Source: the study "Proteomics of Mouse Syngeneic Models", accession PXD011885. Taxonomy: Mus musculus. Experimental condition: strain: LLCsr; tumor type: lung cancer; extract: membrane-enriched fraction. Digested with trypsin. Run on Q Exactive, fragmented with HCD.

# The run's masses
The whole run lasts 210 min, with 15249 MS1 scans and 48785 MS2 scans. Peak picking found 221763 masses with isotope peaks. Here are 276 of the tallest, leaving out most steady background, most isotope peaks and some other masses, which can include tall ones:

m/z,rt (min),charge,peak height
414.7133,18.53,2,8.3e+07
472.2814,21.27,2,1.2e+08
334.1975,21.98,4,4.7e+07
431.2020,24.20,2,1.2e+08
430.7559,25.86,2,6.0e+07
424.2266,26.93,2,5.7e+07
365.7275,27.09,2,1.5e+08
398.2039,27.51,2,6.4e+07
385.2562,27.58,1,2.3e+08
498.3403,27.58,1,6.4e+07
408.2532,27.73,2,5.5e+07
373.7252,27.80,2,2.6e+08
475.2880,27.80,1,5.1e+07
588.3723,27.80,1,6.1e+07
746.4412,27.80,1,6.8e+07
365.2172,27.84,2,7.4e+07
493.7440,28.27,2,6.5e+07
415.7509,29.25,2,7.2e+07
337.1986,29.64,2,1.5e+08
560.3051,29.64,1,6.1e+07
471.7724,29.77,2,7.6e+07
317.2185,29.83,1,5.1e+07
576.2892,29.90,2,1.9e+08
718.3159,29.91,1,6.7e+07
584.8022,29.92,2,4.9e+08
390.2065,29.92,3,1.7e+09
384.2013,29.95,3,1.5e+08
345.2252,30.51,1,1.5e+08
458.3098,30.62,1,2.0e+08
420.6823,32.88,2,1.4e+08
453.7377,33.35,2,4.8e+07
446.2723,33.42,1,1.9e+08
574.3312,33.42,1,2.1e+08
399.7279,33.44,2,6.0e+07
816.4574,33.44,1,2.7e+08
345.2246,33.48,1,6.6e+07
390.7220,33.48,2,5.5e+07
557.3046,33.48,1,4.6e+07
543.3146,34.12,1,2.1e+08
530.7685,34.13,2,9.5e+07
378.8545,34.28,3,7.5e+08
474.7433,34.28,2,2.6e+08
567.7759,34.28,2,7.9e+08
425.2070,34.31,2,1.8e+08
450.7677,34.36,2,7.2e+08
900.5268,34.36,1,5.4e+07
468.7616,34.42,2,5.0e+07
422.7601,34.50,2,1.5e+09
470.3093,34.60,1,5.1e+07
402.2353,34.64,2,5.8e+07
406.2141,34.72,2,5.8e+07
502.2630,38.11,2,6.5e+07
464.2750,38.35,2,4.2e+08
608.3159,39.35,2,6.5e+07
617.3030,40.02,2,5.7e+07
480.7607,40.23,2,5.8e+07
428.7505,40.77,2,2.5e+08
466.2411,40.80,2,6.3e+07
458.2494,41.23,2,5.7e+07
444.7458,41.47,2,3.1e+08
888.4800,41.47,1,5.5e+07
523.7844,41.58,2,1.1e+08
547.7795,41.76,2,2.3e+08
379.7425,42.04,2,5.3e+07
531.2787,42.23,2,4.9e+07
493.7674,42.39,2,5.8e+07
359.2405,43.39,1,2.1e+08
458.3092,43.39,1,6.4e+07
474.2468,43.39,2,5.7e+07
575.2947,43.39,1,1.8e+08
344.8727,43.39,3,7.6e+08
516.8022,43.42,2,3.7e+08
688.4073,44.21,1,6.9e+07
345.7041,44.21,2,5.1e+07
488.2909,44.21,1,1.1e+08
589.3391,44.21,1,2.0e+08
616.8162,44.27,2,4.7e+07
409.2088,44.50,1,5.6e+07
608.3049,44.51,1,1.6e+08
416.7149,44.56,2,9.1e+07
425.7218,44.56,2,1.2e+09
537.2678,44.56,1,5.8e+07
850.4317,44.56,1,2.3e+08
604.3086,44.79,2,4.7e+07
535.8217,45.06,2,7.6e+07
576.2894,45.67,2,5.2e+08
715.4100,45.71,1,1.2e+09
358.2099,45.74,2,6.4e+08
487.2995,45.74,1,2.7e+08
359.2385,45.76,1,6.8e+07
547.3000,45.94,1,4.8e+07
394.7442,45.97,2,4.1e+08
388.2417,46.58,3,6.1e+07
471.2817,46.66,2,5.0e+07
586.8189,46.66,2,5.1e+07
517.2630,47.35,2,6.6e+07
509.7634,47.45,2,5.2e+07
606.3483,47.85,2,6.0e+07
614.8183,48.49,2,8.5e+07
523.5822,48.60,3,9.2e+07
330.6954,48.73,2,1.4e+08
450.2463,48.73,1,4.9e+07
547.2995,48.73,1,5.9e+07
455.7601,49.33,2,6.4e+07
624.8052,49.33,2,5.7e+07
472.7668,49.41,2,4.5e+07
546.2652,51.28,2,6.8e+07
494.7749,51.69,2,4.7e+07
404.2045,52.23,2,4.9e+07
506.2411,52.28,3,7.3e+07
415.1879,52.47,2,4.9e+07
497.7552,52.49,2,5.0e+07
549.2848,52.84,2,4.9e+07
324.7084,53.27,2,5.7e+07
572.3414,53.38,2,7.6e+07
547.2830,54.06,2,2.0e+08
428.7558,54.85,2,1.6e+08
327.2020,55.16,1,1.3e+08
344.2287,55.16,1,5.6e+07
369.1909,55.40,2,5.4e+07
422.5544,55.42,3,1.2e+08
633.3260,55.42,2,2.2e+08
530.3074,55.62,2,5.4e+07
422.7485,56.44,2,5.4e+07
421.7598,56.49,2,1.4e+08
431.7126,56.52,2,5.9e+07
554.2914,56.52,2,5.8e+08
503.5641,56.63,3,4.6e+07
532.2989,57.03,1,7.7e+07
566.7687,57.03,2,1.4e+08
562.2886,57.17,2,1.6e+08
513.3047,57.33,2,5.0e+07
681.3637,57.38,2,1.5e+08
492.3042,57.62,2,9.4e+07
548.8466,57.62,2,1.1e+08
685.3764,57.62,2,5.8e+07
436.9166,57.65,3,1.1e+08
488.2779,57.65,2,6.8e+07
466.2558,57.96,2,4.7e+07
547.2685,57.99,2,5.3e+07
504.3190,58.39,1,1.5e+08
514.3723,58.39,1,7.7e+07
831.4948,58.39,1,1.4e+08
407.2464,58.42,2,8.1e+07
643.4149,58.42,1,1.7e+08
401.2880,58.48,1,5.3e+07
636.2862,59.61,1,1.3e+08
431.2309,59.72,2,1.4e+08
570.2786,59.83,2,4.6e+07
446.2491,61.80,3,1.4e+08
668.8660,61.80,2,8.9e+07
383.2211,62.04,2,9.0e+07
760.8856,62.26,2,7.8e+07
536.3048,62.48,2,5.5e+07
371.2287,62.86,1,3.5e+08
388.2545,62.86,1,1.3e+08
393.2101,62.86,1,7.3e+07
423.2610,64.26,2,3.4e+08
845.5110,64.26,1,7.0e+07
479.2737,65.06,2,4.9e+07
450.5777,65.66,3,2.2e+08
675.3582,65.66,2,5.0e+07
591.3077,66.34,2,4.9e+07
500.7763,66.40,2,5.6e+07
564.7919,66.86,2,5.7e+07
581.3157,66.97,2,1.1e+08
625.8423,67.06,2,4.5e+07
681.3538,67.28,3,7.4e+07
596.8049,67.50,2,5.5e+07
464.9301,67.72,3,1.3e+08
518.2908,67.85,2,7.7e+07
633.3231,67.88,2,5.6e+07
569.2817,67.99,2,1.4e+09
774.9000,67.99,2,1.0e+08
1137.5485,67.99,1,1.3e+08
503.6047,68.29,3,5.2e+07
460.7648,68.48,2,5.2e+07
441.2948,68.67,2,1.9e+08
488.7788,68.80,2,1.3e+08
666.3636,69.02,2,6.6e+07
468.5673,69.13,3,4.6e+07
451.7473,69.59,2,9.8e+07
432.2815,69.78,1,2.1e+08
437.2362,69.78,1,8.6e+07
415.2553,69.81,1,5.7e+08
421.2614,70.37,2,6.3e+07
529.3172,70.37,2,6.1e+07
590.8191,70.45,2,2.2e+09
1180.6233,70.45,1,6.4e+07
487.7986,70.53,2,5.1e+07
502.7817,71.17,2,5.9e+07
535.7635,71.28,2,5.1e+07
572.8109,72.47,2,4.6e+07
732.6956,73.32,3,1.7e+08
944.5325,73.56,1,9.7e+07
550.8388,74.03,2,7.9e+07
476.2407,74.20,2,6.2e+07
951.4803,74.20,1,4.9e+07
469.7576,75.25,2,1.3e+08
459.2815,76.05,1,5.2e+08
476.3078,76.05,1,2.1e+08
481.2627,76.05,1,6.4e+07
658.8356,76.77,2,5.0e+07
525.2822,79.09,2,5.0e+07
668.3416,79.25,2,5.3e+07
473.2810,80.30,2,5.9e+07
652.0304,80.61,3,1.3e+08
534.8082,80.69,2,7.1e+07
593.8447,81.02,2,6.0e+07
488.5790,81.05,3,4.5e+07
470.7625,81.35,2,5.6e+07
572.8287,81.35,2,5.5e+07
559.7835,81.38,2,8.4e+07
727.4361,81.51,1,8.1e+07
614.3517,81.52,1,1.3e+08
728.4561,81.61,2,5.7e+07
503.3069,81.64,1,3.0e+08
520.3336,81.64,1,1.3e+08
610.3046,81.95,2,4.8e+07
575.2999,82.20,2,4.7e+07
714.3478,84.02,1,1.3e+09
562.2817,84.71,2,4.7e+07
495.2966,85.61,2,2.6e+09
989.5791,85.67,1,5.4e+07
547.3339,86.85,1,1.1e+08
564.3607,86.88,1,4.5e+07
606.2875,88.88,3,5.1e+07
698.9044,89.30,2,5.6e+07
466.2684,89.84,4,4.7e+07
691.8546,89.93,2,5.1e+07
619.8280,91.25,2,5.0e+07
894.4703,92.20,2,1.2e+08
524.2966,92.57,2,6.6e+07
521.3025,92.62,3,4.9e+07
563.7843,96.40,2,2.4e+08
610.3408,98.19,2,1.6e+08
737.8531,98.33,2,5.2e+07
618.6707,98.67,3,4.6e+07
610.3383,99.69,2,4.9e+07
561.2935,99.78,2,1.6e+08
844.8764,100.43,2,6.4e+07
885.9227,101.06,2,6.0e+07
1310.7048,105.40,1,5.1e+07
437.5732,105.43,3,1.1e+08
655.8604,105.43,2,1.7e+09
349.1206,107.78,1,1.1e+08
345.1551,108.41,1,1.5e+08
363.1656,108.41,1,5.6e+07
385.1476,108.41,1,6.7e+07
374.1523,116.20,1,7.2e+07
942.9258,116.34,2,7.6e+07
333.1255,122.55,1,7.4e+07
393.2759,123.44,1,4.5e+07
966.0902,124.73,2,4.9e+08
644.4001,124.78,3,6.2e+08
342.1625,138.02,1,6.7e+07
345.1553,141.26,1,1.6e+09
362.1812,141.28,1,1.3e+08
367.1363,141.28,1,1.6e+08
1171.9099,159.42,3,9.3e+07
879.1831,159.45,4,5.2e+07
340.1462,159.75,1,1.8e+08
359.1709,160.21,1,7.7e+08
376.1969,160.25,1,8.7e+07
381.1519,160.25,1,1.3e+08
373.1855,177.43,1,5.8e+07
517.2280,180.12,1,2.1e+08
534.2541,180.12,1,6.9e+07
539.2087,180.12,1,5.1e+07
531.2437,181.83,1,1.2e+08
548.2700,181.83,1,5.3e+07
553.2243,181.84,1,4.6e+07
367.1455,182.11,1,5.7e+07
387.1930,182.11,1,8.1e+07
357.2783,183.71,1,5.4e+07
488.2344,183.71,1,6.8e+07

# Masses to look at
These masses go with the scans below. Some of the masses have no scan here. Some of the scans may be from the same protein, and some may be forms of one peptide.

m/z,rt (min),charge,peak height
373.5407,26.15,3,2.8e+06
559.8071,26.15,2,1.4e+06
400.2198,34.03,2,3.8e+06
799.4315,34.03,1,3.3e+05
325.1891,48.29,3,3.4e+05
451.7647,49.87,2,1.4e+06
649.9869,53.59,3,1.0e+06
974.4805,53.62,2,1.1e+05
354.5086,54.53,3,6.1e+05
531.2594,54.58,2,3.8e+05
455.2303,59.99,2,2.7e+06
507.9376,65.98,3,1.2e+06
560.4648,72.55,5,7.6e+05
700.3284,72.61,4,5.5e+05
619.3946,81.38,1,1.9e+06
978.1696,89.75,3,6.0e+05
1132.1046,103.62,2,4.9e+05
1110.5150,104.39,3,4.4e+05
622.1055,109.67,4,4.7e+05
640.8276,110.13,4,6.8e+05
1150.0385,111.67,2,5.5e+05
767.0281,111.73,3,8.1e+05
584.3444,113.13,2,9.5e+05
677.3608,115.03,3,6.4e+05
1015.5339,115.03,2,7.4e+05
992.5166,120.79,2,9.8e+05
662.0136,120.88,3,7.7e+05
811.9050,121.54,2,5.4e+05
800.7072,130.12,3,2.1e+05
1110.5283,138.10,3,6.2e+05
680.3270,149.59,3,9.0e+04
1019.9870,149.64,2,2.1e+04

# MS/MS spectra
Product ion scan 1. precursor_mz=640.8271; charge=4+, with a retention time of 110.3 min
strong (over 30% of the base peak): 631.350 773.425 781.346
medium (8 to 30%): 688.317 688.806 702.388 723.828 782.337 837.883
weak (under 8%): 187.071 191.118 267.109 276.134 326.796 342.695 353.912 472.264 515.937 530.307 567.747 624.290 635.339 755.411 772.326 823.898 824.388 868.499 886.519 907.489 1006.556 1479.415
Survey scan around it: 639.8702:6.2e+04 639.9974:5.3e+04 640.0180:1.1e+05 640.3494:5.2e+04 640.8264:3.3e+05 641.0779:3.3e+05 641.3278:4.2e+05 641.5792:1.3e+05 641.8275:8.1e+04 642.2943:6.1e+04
Fragment annotation:
781.346	b14++
773.425	y7
631.350	y5
702.388	y6
782.337	b7
837.883	b15++
688.317	b12++
723.828	b13++
530.307	y4
624.290	b11++
567.747	b10++
755.411	y7-H2O
868.499	y8-H2O
267.109	b2
886.519	y8
342.695	y6-H2O++
187.071	int EG
Call: HEEGLDTSHQLQADILAATQNLR
Match confidence: 0.99

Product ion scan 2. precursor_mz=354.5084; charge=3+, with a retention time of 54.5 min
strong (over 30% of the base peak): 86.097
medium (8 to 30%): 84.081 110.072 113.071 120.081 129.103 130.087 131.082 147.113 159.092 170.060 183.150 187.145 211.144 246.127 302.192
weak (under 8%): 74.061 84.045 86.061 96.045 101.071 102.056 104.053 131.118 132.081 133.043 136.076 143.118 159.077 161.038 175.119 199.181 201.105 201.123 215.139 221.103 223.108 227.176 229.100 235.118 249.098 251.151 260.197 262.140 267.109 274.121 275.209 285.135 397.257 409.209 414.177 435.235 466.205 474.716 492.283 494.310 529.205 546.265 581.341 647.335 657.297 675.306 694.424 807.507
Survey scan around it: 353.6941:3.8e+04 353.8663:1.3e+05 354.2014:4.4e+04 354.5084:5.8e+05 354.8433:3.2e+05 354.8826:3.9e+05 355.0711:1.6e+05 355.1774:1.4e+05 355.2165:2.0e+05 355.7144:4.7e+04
Fragment annotation:
86.097	imm. L/I
84.081	imm. K-NH3
246.127	a2
129.103	y1-H2O
147.113	y1
110.072	imm. H
130.087	y1-NH3
120.081	imm. F
409.209	y3
74.061	y1++
675.306	y5
133.043	imm. C(cam)
262.140	y2
249.098	int EH-H2O
546.265	y4
84.045	imm. E-H2O
267.109	int EH
285.135	int HF
274.121	b2
466.205	y7-NH3++
102.056	imm. E
414.177	int EHF
474.716	y7++
657.297	y5-H2O
529.205	int EHFD
Call: LC(cam)IEHFDK
Match confidence: 0.99
Likely interfering peptide: GTPLISPHIK, 3+, precursor 354.88. Ions: b2 159.077, y2 260.197, y3 397.257, y4 494.310, y5 581.341, y6 694.424, y7 807.507

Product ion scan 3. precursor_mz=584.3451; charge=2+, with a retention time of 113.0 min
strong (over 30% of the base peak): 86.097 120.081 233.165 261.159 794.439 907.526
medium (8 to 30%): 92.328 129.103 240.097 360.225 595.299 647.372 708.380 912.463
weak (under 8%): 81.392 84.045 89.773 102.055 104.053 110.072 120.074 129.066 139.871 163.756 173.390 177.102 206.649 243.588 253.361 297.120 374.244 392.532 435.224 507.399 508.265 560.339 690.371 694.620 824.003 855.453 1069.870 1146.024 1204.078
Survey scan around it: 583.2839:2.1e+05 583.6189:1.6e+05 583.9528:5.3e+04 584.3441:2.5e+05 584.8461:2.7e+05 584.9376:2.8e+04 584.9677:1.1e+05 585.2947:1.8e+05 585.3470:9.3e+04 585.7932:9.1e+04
Fragment annotation:
120.081	imm. F
233.165	a2
86.097	imm. L/I
261.159	b2
907.526	b8
794.439	y7
647.372	y6
360.225	y3
129.103	y1-H2O
374.244	b3
560.339	y5
435.224	int LFSS
Call: FLLFSSLVNK
Match confidence: 0.99
Likely interfering peptide: EQGFLSFWR, 2+, precursor 585.29. Ions: y3 508.265, y4 595.299, y5 708.380, y6 855.453

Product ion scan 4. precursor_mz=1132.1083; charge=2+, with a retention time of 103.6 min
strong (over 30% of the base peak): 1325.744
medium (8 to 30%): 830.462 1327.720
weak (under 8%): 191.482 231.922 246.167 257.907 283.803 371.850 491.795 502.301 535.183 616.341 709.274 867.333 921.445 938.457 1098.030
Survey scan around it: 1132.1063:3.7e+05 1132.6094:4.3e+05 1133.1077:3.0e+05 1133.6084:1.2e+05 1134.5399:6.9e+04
Fragment annotation:
1325.744	y12
830.462	y7
616.341	y5
938.457	b10
502.301	y4
Call: VLNGPDGEGVPEAVVTLNNQIK
Match confidence: 0.60

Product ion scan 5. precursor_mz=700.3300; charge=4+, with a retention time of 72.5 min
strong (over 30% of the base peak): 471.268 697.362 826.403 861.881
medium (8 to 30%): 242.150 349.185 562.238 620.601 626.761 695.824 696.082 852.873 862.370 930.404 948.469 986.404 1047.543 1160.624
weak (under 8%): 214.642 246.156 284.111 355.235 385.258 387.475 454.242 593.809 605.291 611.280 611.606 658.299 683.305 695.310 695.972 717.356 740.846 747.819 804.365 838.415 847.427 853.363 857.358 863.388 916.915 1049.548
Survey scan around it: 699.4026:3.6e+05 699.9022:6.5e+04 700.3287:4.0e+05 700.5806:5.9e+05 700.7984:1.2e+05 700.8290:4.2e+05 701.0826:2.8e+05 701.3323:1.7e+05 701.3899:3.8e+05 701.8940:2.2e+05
Fragment annotation:
697.362	y6
861.881	b14++
471.268	y4
826.403	y7
620.601	b15+++
986.404	b8
562.238	b9++
349.185	y6++
930.404	b15++
626.761	b10++
852.873	b14-H2O++
695.824	parent-H2O++++
838.415	y14++
658.299	b16+++
853.363	b14-NH3++
246.156	y2
857.358	b7
683.305	b11++
747.819	b12++
804.365	b13++
717.356	y12++
454.242	y4-NH3
Call: ETPREDEEHELELDHLEPEPQAR
Match confidence: 0.99

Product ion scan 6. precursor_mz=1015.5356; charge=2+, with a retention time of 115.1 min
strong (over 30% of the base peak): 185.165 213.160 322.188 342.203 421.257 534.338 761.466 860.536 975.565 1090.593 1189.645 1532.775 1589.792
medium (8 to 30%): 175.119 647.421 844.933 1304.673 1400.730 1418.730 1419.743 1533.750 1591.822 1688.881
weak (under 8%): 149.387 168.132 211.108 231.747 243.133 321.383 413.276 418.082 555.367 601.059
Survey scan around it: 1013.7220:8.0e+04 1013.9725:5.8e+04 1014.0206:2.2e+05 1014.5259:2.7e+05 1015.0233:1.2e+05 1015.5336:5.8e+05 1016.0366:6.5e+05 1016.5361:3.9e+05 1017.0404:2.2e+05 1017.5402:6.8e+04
Fragment annotation:
1589.792	y14
1090.593	y9
342.203	b3
213.160	b2
185.165	a2
421.257	y3
534.338	y4
1189.645	y10
761.466	y6
322.188	y2
975.565	y8
860.536	y7
1532.775	y13
1304.673	y11
1418.730	y12
647.421	y5
1688.881	y15
1400.730	y12-H2O
844.933	y15++
175.119	y1
243.133	int IE
Call: VIEVGNNDVDDVNIIVFR
Match confidence: 0.99

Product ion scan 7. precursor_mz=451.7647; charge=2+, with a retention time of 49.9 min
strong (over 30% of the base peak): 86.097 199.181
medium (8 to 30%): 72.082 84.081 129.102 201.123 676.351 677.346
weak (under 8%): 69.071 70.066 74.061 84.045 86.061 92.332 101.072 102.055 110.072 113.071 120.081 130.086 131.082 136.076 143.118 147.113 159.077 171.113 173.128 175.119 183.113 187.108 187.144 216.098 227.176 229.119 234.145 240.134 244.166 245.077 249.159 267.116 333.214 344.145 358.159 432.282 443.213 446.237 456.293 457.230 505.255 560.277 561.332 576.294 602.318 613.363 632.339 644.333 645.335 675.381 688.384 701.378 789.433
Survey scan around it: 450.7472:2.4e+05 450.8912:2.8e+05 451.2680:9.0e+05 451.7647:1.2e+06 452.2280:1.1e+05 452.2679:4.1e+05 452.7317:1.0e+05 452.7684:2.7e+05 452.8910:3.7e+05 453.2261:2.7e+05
Fragment annotation:
86.097	imm. L/I
199.181	a2
676.351	y6
129.102	y1-H2O
72.082	imm. V
201.123	int ID-CO
84.081	imm. K-NH3
227.176	b2
234.145	y2
344.145	int DEV
333.214	y3
147.113	y1
789.433	y7
245.077	int DE
84.045	imm. E-H2O
130.086	y1-NH3
443.213	int DEVV
229.119	int ID
102.055	imm. E
187.108	int VS
358.159	int IDE
432.282	y4
457.230	int IDEV
Call: IIDEVVSK
Match confidence: 0.99

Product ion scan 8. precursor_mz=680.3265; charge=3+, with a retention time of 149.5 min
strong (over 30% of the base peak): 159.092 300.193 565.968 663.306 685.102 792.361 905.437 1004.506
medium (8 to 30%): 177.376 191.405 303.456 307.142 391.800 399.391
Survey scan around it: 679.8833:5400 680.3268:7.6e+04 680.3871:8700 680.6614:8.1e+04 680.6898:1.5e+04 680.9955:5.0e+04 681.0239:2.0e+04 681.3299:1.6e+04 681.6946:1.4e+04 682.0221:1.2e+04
Fragment annotation:
905.437	y7
159.092	imm. W
792.361	y6
663.306	b6
1004.506	y8
307.142	y2
Call: ASDFLEWWVIELQDC(cam)K
Match confidence: 0.90

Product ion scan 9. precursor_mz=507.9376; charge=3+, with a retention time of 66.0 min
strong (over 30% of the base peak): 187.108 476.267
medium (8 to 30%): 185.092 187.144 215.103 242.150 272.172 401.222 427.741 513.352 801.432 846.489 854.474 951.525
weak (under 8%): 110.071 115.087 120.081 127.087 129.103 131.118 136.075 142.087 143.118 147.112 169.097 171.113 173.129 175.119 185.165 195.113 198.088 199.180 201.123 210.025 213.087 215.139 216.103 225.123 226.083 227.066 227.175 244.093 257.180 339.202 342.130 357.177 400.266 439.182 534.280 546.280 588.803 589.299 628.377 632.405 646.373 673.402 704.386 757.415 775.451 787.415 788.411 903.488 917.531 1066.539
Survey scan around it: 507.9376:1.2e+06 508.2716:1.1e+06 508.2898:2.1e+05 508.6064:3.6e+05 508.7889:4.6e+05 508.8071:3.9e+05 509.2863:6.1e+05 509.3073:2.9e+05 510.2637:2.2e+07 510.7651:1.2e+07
Fragment annotation:
476.267	y8++
187.108	a2
951.525	y8
854.474	y7
215.103	b2
427.741	y7++
272.172	y2
513.352	y4
242.150	int IQ
185.092	int DP-CO
175.119	y1
244.093	int QD
757.415	y6
628.377	y5
589.299	y10-NH3++
213.087	int DP
439.182	int DPPE
357.177	int IQD
588.803	y10-H2O++
342.130	int PED
195.113	int PP
400.266	y3
257.180	y4++
Call: DVIQDPPEDLKPR
Match confidence: 0.99

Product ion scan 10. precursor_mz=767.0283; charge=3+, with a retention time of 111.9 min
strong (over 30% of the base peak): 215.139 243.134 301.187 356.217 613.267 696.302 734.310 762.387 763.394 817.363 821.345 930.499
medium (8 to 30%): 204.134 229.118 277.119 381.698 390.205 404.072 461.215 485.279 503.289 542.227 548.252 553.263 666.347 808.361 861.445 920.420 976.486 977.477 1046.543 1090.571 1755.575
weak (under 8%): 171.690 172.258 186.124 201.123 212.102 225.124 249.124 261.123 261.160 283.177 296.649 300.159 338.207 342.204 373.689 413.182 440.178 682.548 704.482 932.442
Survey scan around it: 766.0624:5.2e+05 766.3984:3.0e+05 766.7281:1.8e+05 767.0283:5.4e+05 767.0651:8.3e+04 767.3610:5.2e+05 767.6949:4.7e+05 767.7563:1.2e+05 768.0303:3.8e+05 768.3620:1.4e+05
Fragment annotation:
821.345	y8
301.187	y3
763.394	b6
243.134	b2
734.310	y7
817.363	y16++
356.217	b3
613.267	int PPSMEA
215.139	a2
542.227	int PPSME
808.361	y16-H2O++
666.347	b5
548.252	y5
503.289	b4
461.215	y4
920.420	y9
485.279	b4-H2O
204.134	y2
338.207	b3-H2O
413.182	int PPSM
261.160	int LF
225.124	b2-H2O
261.123	int YP
201.123	int TV
283.177	y3-H2O
186.124	y2-H2O
Call: ELLFYPPSMEATVSGESC(cam)PGK
Match confidence: 0.99

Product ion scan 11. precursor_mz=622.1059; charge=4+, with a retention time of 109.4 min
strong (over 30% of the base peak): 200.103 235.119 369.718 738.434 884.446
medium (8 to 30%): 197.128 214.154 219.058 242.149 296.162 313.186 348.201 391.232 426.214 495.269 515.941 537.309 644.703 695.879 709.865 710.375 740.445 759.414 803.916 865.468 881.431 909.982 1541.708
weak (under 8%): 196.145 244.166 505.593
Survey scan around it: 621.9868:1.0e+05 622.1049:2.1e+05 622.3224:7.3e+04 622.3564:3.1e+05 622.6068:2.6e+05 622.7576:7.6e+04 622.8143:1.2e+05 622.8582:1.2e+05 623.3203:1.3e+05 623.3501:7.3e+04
Fragment annotation:
738.434	y6
369.718	y6++
200.103	int AQ
235.119	int PH
214.154	a2
348.201	int IPH
710.375	b13-NH3++
759.414	b14-H2O++
909.982	y16++
709.865	b13-H2O++
495.269	int PHLF
391.232	y3
313.186	b3
242.149	b2
865.468	b16-H2O++
296.162	b3-NH3
644.703	y17+++
537.309	b5-NH3
244.166	y2
Call: QLAQLLEGRPDQSVVIPHLFPK
Match confidence: 0.90

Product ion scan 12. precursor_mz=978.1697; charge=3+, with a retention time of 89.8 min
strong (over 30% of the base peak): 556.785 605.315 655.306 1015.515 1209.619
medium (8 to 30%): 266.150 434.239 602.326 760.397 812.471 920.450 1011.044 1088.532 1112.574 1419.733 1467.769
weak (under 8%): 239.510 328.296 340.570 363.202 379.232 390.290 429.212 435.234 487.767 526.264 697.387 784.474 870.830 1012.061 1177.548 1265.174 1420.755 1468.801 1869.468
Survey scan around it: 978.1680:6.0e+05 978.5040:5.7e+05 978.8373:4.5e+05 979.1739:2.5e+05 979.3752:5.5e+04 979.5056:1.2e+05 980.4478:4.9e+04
Fragment annotation:
605.315	y12++
1209.619	y12
556.785	y11++
655.306	int PPPAYE
1015.515	y10
1112.574	y11
1011.044	y21++
1419.733	y14
266.150	int PPA
434.239	int PPAPA
760.397	y7
379.232	int PAPL
1177.548	b11
526.264	int PPPAY
429.212	int PPAY
363.202	int PPPA
Call: EQPPPAYEPPAPAPAPLPPPSAPSVQSSR
Match confidence: 0.90

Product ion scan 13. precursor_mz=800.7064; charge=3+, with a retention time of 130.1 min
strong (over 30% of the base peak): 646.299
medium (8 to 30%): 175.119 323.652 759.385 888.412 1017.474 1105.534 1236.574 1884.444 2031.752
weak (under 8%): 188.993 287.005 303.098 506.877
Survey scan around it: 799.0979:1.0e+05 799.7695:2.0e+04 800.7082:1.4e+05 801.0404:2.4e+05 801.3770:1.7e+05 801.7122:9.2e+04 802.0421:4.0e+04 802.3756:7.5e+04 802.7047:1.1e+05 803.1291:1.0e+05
Fragment annotation:
646.299	y5
1236.574	b11
1017.474	y8
175.119	y1
1105.534	b10
759.385	y6
323.652	y5++
Call: GFFSEISHSIMFEELPC(cam)VDR
Match confidence: 0.90

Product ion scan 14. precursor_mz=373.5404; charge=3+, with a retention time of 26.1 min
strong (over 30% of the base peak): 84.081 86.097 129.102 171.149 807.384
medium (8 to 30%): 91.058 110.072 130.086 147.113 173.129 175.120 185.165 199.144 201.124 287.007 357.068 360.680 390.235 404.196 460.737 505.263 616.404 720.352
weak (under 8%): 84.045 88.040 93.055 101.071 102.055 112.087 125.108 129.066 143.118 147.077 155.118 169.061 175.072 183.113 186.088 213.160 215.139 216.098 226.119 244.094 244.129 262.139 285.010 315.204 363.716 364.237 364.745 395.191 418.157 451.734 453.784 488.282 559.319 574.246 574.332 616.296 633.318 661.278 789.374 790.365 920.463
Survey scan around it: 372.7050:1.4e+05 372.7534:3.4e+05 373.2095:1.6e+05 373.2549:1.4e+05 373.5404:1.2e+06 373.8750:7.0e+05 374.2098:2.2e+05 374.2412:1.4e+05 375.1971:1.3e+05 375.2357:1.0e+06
Fragment annotation:
86.097	imm. L/I
171.149	a2
84.081	imm. K-NH3
807.384	y7
129.102	y1-H2O
720.352	y6
147.113	y1
185.165	int VL-CO
130.086	y1-NH3
173.129	int LS-CO
199.144	b2
404.196	y7++
460.737	y8++
505.263	y4
201.124	int LS
390.235	y3
360.680	y6++
101.071	imm. Q
84.045	imm. Q-NH3
147.077	int SS-CO
244.129	y2-H2O
262.139	y2
213.160	int VL
616.296	y5-NH3
183.113	int LS-H2O
633.318	y5
175.072	int SS
88.040	imm. D
790.365	y7-NH3
216.098	int SQ
418.157	int SSQD
789.374	y7-H2O
920.463	y8
395.191	y7-H2O++
244.094	int QD
451.734	y8-H2O++
Call: VVLSSQDKDK
Match confidence: 0.99

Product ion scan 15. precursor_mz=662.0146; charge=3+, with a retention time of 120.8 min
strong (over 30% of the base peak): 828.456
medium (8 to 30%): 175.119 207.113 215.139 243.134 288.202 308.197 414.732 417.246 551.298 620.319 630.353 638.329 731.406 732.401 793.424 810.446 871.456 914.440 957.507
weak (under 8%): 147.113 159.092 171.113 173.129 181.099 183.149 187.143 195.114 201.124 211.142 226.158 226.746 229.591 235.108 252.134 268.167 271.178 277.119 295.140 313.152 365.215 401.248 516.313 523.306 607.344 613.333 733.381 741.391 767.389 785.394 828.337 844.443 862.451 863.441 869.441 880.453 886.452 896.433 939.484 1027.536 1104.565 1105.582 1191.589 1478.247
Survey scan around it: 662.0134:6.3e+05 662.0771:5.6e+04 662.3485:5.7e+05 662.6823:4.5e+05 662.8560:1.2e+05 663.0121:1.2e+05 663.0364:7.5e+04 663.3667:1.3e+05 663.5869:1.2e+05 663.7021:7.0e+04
Fragment annotation:
828.456	y7
957.507	y8
215.139	a2
414.732	y7++
630.353	y5
731.406	y6
243.134	b2
288.202	y2
308.197	int PPL
871.456	y15++
417.246	y3
793.424	b7
638.329	int PPLGWS
207.113	int SF-CO
551.298	int PPLGW
810.446	y7-H2O
175.119	y1
862.451	b8-H2O
516.313	y4
235.108	int SF
277.119	int FE
880.453	b8
1104.565	y9
1027.536	b9
171.113	int LG
159.092	imm. W
365.215	int PPLG
607.344	b6
1191.589	y10
939.484	y8-H2O
613.333	y5-NH3
295.140	int PTN-H2O
268.167	int PLG
313.152	int PTN
195.114	int PP
271.178	y2-NH3
Call: IEPPLGWSFEPTNVELR
Match confidence: 0.99

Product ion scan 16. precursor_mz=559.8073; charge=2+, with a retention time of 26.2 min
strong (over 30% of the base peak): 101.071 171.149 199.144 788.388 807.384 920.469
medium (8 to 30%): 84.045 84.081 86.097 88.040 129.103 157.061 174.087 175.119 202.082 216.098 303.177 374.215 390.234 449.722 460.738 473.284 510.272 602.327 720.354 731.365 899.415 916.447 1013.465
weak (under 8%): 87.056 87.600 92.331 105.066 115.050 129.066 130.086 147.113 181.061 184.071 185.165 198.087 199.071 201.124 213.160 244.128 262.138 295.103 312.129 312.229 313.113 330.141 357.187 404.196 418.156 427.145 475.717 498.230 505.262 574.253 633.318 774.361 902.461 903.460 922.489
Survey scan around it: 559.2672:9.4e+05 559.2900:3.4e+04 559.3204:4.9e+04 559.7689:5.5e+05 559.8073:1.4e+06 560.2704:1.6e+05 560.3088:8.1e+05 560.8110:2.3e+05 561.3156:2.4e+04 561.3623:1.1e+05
The same neutral mass as scan 14, at another charge and at about the same time. Shared peaks include scan 14's y3, y4, y5, y6, y7, y7++, y8 and y8++.
Fragment annotation:
171.149	a2
199.144	b2
920.469	y8
807.384	y7
101.071	imm. Q
86.097	imm. L/I
460.738	y8++
88.040	imm. D
720.354	y6
84.045	imm. Q-NH3
390.234	y3
510.272	y9++
129.103	y1-H2O
216.098	int SQ
84.081	imm. K-NH3
185.165	int VL-CO
147.113	y1
262.138	y2
201.124	int LS
404.196	y7++
418.156	int SSQD
505.262	y4
312.229	b3
244.128	y2-H2O
198.087	int SQ-H2O
903.460	y8-H2O iso1
902.461	y8-H2O
633.318	y5
130.086	y1-NH3
213.160	int VL
Call: VVLSSQDKDK
Match confidence: 0.99
Likely interfering peptide: NSQGEEVAQR, 2+, precursor 559.27. Ions: y1 175.119, b2 202.082, y2 303.177, b3 330.141, y3 374.215, y4 473.284, y5 602.327, y6 731.365, y7 788.388, y8 916.447

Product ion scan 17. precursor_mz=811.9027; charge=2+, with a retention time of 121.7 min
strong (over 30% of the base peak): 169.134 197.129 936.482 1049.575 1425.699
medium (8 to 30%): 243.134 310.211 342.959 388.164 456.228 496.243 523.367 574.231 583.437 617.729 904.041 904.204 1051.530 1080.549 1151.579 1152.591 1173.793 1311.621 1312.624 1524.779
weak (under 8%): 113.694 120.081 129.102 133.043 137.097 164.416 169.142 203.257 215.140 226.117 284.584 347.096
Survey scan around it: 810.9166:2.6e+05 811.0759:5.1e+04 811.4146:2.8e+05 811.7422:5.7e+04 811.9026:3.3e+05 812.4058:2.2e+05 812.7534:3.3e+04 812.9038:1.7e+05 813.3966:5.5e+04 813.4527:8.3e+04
Fragment annotation:
936.482	y8
1049.575	y9
574.231	b5
496.243	y4
388.164	int C(cam)NL
120.081	imm. F
129.102	y1-H2O
133.043	imm. C(cam)
Call: ADC(cam)NLLPMVIFSDK
Match confidence: 0.90

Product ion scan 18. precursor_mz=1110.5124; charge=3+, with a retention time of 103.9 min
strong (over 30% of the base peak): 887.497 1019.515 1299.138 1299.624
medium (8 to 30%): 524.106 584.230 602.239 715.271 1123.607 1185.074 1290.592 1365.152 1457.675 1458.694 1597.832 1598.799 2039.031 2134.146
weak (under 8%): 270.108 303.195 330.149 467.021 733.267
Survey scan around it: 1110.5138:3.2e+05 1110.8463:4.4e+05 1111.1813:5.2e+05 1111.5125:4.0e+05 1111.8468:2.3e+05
Fragment annotation:
1299.138	y23++
1019.515	y18++
887.497	y8
1185.074	y21++
602.239	b6
1123.607	y10
1457.675	y26++
1597.832	y14
584.230	b6-H2O
715.271	b7-H2O
1290.592	y23-NH3++
270.108	b3-H2O
330.149	int PMT
Call: DATQGEMPMTTEPDLDNC(cam)TVHVLTSQSPVR
Match confidence: 0.90

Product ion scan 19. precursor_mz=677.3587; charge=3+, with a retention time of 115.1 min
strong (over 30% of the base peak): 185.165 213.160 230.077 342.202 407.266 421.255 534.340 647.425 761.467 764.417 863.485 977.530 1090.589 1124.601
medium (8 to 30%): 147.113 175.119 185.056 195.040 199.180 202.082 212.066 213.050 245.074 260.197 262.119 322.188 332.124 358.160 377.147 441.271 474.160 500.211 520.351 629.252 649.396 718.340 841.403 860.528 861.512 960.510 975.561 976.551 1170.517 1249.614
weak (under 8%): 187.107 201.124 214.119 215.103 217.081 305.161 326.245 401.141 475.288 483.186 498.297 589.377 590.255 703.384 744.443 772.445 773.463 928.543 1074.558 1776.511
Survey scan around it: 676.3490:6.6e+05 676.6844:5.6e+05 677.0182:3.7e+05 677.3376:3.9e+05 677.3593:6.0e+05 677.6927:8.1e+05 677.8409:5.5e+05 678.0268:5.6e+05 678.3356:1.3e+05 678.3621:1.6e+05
Same neutral mass as scan 6, in a different charge state and at about the same time. Shared peaks include scan 6's y2, y3, y4, y5, y6, y7, y8 and y9.
Fragment annotation:
534.340	y4
230.077	int ND
761.467	y6
1090.589	y9
185.165	a2
421.255	y3
213.160	b2
647.425	y5
342.202	b3
841.403	b8
322.188	y2
975.561	y8
175.119	y1
860.528	y7
202.082	int ND-CO
1170.517	b11
441.271	b4
187.107	int DV-CO
215.103	int DV
498.297	b5
326.245	int IIV
744.443	y6-NH3
401.141	int GNND
214.119	int VN
305.161	y2-NH3
Call: VIEVGNNDVDDVNIIVFR
Match confidence: 0.99

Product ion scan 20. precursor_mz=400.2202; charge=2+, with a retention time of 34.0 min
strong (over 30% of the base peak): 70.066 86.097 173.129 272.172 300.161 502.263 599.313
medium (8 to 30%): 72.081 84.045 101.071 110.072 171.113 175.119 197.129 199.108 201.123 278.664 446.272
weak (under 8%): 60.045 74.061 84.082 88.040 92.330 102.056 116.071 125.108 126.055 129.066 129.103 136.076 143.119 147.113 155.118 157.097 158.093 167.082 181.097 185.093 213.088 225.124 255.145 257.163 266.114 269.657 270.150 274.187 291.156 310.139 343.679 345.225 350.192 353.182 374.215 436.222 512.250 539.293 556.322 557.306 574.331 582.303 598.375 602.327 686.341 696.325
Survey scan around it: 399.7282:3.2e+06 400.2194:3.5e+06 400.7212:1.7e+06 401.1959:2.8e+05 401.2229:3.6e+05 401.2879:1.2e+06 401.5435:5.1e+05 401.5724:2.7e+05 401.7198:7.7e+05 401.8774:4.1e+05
Fragment annotation:
70.066	imm. P
300.161	y5++
86.097	imm. L/I
272.172	y2
173.129	a2
599.313	y5
502.263	y4
175.119	y1
201.123	b2
84.045	imm. E-H2O
171.113	int PT-CO
199.108	int PT
255.145	y2-NH3
60.045	imm. S
181.097	int PT-H2O
158.093	y1-NH3
74.061	imm. T
102.056	imm. E
157.097	int SP-CO
167.082	int SP-H2O
185.093	int SP
291.156	y5-H2O++
686.341	y6
343.679	y6++
Call: LSPTEPR
Match confidence: 0.85

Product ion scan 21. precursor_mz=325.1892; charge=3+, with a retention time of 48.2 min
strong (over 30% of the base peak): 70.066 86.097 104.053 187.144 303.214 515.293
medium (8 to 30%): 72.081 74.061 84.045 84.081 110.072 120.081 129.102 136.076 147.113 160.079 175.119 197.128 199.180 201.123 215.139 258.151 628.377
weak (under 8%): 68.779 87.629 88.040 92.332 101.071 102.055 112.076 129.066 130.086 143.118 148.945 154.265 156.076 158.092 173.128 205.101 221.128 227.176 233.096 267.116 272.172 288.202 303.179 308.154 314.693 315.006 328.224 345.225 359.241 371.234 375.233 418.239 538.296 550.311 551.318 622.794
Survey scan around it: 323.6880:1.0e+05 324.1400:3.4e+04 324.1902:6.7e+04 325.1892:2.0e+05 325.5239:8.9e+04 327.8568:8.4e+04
Fragment annotation:
86.097	imm. L/I
187.144	int TI-CO
104.053	imm. M
303.214	y2
515.293	y4
70.066	imm. P
175.119	y1
215.139	int TI
628.377	y5
258.151	y4++
199.180	int IL-CO
84.081	imm. K-NH3
74.061	imm. T
197.128	int TI-H2O
314.693	y5++
371.234	y6++
227.176	int IL
418.239	y3
205.101	a2
158.092	y1-NH3
233.096	b2
88.040	imm. D
328.224	int TIL
Call: MTILPDKR
Match confidence: 0.99

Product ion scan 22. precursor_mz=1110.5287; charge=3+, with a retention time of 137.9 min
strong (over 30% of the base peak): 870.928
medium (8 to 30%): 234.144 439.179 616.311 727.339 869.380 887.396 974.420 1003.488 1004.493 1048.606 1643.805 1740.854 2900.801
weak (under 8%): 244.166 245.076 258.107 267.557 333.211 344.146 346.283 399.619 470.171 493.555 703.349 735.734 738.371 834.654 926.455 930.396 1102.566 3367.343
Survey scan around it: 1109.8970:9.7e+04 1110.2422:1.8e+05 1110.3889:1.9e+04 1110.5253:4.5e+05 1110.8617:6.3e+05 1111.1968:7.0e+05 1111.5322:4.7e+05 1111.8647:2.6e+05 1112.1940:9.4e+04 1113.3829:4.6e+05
Fragment annotation:
870.928	y15++
1740.854	y15
616.311	int PVSGFQ
974.420	b9
234.144	y2
1643.805	y14
1004.493	y8 iso1
727.339	y6
869.380	b8-H2O
439.179	int PPDE
887.396	b8
1003.488	y8
344.146	b3
1102.566	y9
333.211	y3
926.455	y16-NH3++
245.076	b2
Call: EDVLGC(cam)NVSPVSGFQPPDESLVYLC(cam)YAVSK
Match confidence: 0.90

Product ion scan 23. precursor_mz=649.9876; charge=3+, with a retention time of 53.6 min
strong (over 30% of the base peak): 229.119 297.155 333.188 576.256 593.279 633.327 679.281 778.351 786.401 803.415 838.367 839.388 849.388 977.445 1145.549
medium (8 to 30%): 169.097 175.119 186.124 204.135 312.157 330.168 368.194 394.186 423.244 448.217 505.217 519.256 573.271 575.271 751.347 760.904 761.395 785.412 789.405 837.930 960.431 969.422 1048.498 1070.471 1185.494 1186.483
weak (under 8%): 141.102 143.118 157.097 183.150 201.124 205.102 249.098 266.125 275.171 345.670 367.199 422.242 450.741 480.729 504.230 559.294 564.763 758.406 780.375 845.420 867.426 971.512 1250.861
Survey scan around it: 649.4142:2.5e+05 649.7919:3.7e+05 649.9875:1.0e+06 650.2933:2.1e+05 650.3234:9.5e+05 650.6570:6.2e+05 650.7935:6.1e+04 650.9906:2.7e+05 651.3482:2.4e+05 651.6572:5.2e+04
Fragment annotation:
679.281	y6
849.388	y8
803.415	b7
778.351	y7
333.188	y3
593.279	b5
1145.549	y11
297.155	int QAP
977.445	y9
576.256	b5-NH3
786.401	b7-NH3
175.119	y1
519.256	y5
1048.498	y10
785.412	b7-H2O
169.097	int AP
368.194	int PAQA
575.271	b5-H2O
505.217	b4-NH3
573.271	y11++
960.431	y9-NH3
448.217	y4
394.186	b3
249.098	b2-NH3
141.102	int AP-CO
971.512	b9
564.763	y11-NH3++
345.670	b6++
266.125	b2
504.230	b4-H2O
450.741	b8++
Call: QHQQAPLPAQAVC(cam)ADGTR
Match confidence: 0.99

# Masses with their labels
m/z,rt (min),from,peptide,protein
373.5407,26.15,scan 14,VVLSSQDKDK,Nomo1
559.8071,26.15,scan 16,VVLSSQDKDK,Nomo1
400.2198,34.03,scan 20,LSPTEPR,Scamp3
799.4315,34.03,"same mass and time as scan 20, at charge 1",LSPTEPR,Scamp3
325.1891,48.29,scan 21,MTILPDKR,Syt11
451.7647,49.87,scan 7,IIDEVVSK,Bag2
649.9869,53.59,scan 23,QHQQAPLPAQAVC(cam)ADGTR,Piezo1
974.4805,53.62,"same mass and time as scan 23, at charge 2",QHQQAPLPAQAVC(cam)ADGTR,Piezo1
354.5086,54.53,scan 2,LC(cam)IEHFDK,Slc39a10
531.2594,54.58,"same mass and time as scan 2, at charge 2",LC(cam)IEHFDK,Slc39a10
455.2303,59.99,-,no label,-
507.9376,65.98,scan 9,DVIQDPPEDLKPR,Piezo1
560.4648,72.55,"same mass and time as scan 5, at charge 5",ETPREDEEHELELDHLEPEPQAR,Piezo1
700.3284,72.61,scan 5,ETPREDEEHELELDHLEPEPQAR,Piezo1
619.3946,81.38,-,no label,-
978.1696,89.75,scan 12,EQPPPAYEPPAPAPAPLPPPSAPSVQSSR,a variant or close relative of Scamp3
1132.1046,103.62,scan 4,VLNGPDGEGVPEAVVTLNNQIK (uncertain),"Nomo1, if the peptide is right"
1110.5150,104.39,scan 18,DATQGEMPMTTEPDLDNC(cam)TVHVLTSQSPVR,Piezo1
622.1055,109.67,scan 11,QLAQLLEGRPDQSVVIPHLFPK,Piezo1
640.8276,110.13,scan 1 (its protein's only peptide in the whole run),HEEGLDTSHQLQADILAATQNLR,Tmem119 (rests on one peptide)
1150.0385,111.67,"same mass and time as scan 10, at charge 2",ELLFYPPSMEATVSGESC(cam)PGK,Nomo1
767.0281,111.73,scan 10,ELLFYPPSMEATVSGESC(cam)PGK,Nomo1
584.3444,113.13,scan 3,FLLFSSLVNK,Nomo1
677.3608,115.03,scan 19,VIEVGNNDVDDVNIIVFR,Nomo1
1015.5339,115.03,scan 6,VIEVGNNDVDDVNIIVFR,Nomo1
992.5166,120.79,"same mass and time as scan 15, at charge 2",IEPPLGWSFEPTNVELR,Nomo1
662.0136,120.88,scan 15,IEPPLGWSFEPTNVELR,Nomo1
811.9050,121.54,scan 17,ADC(cam)NLLPMVIFSDK,Piezo1
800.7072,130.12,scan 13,GFFSEISHSIMFEELPC(cam)VDR,Piezo1
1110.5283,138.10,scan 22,EDVLGC(cam)NVSPVSGFQPPDESLVYLC(cam)YAVSK,Nomo1
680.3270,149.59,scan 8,ASDFLEWWVIELQDC(cam)K,Piezo1
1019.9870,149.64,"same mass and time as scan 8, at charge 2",ASDFLEWWVIELQDC(cam)K,Piezo1

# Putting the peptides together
- Scans 3, 6, 10, 14, 15, 16, 19 and 22: 6 peptides of BOS complex subunit NOMO1 (Nomo1, Q6GQT9). These scans cover residues 84-100, 227-266, 423-432, 763-783 and 1027-1044 of its 1214 residues. Scan 4 may belong here too.
- Scans 5, 8, 9, 11, 13, 17, 18 and 23: 8 peptides of Piezo-type mechanosensitive ion channel component 1 (Piezo1, E2JF22). These scans cover residues 350-402, 950-967, 1869-1881, 2353-2374, 2423-2452 and 2483-2502 of its 2547 residues.
- Scans 12 and 20: 2 peptides of Secretory carrier-associated membrane protein 3 (Scamp3, O35609) or of its close relatives.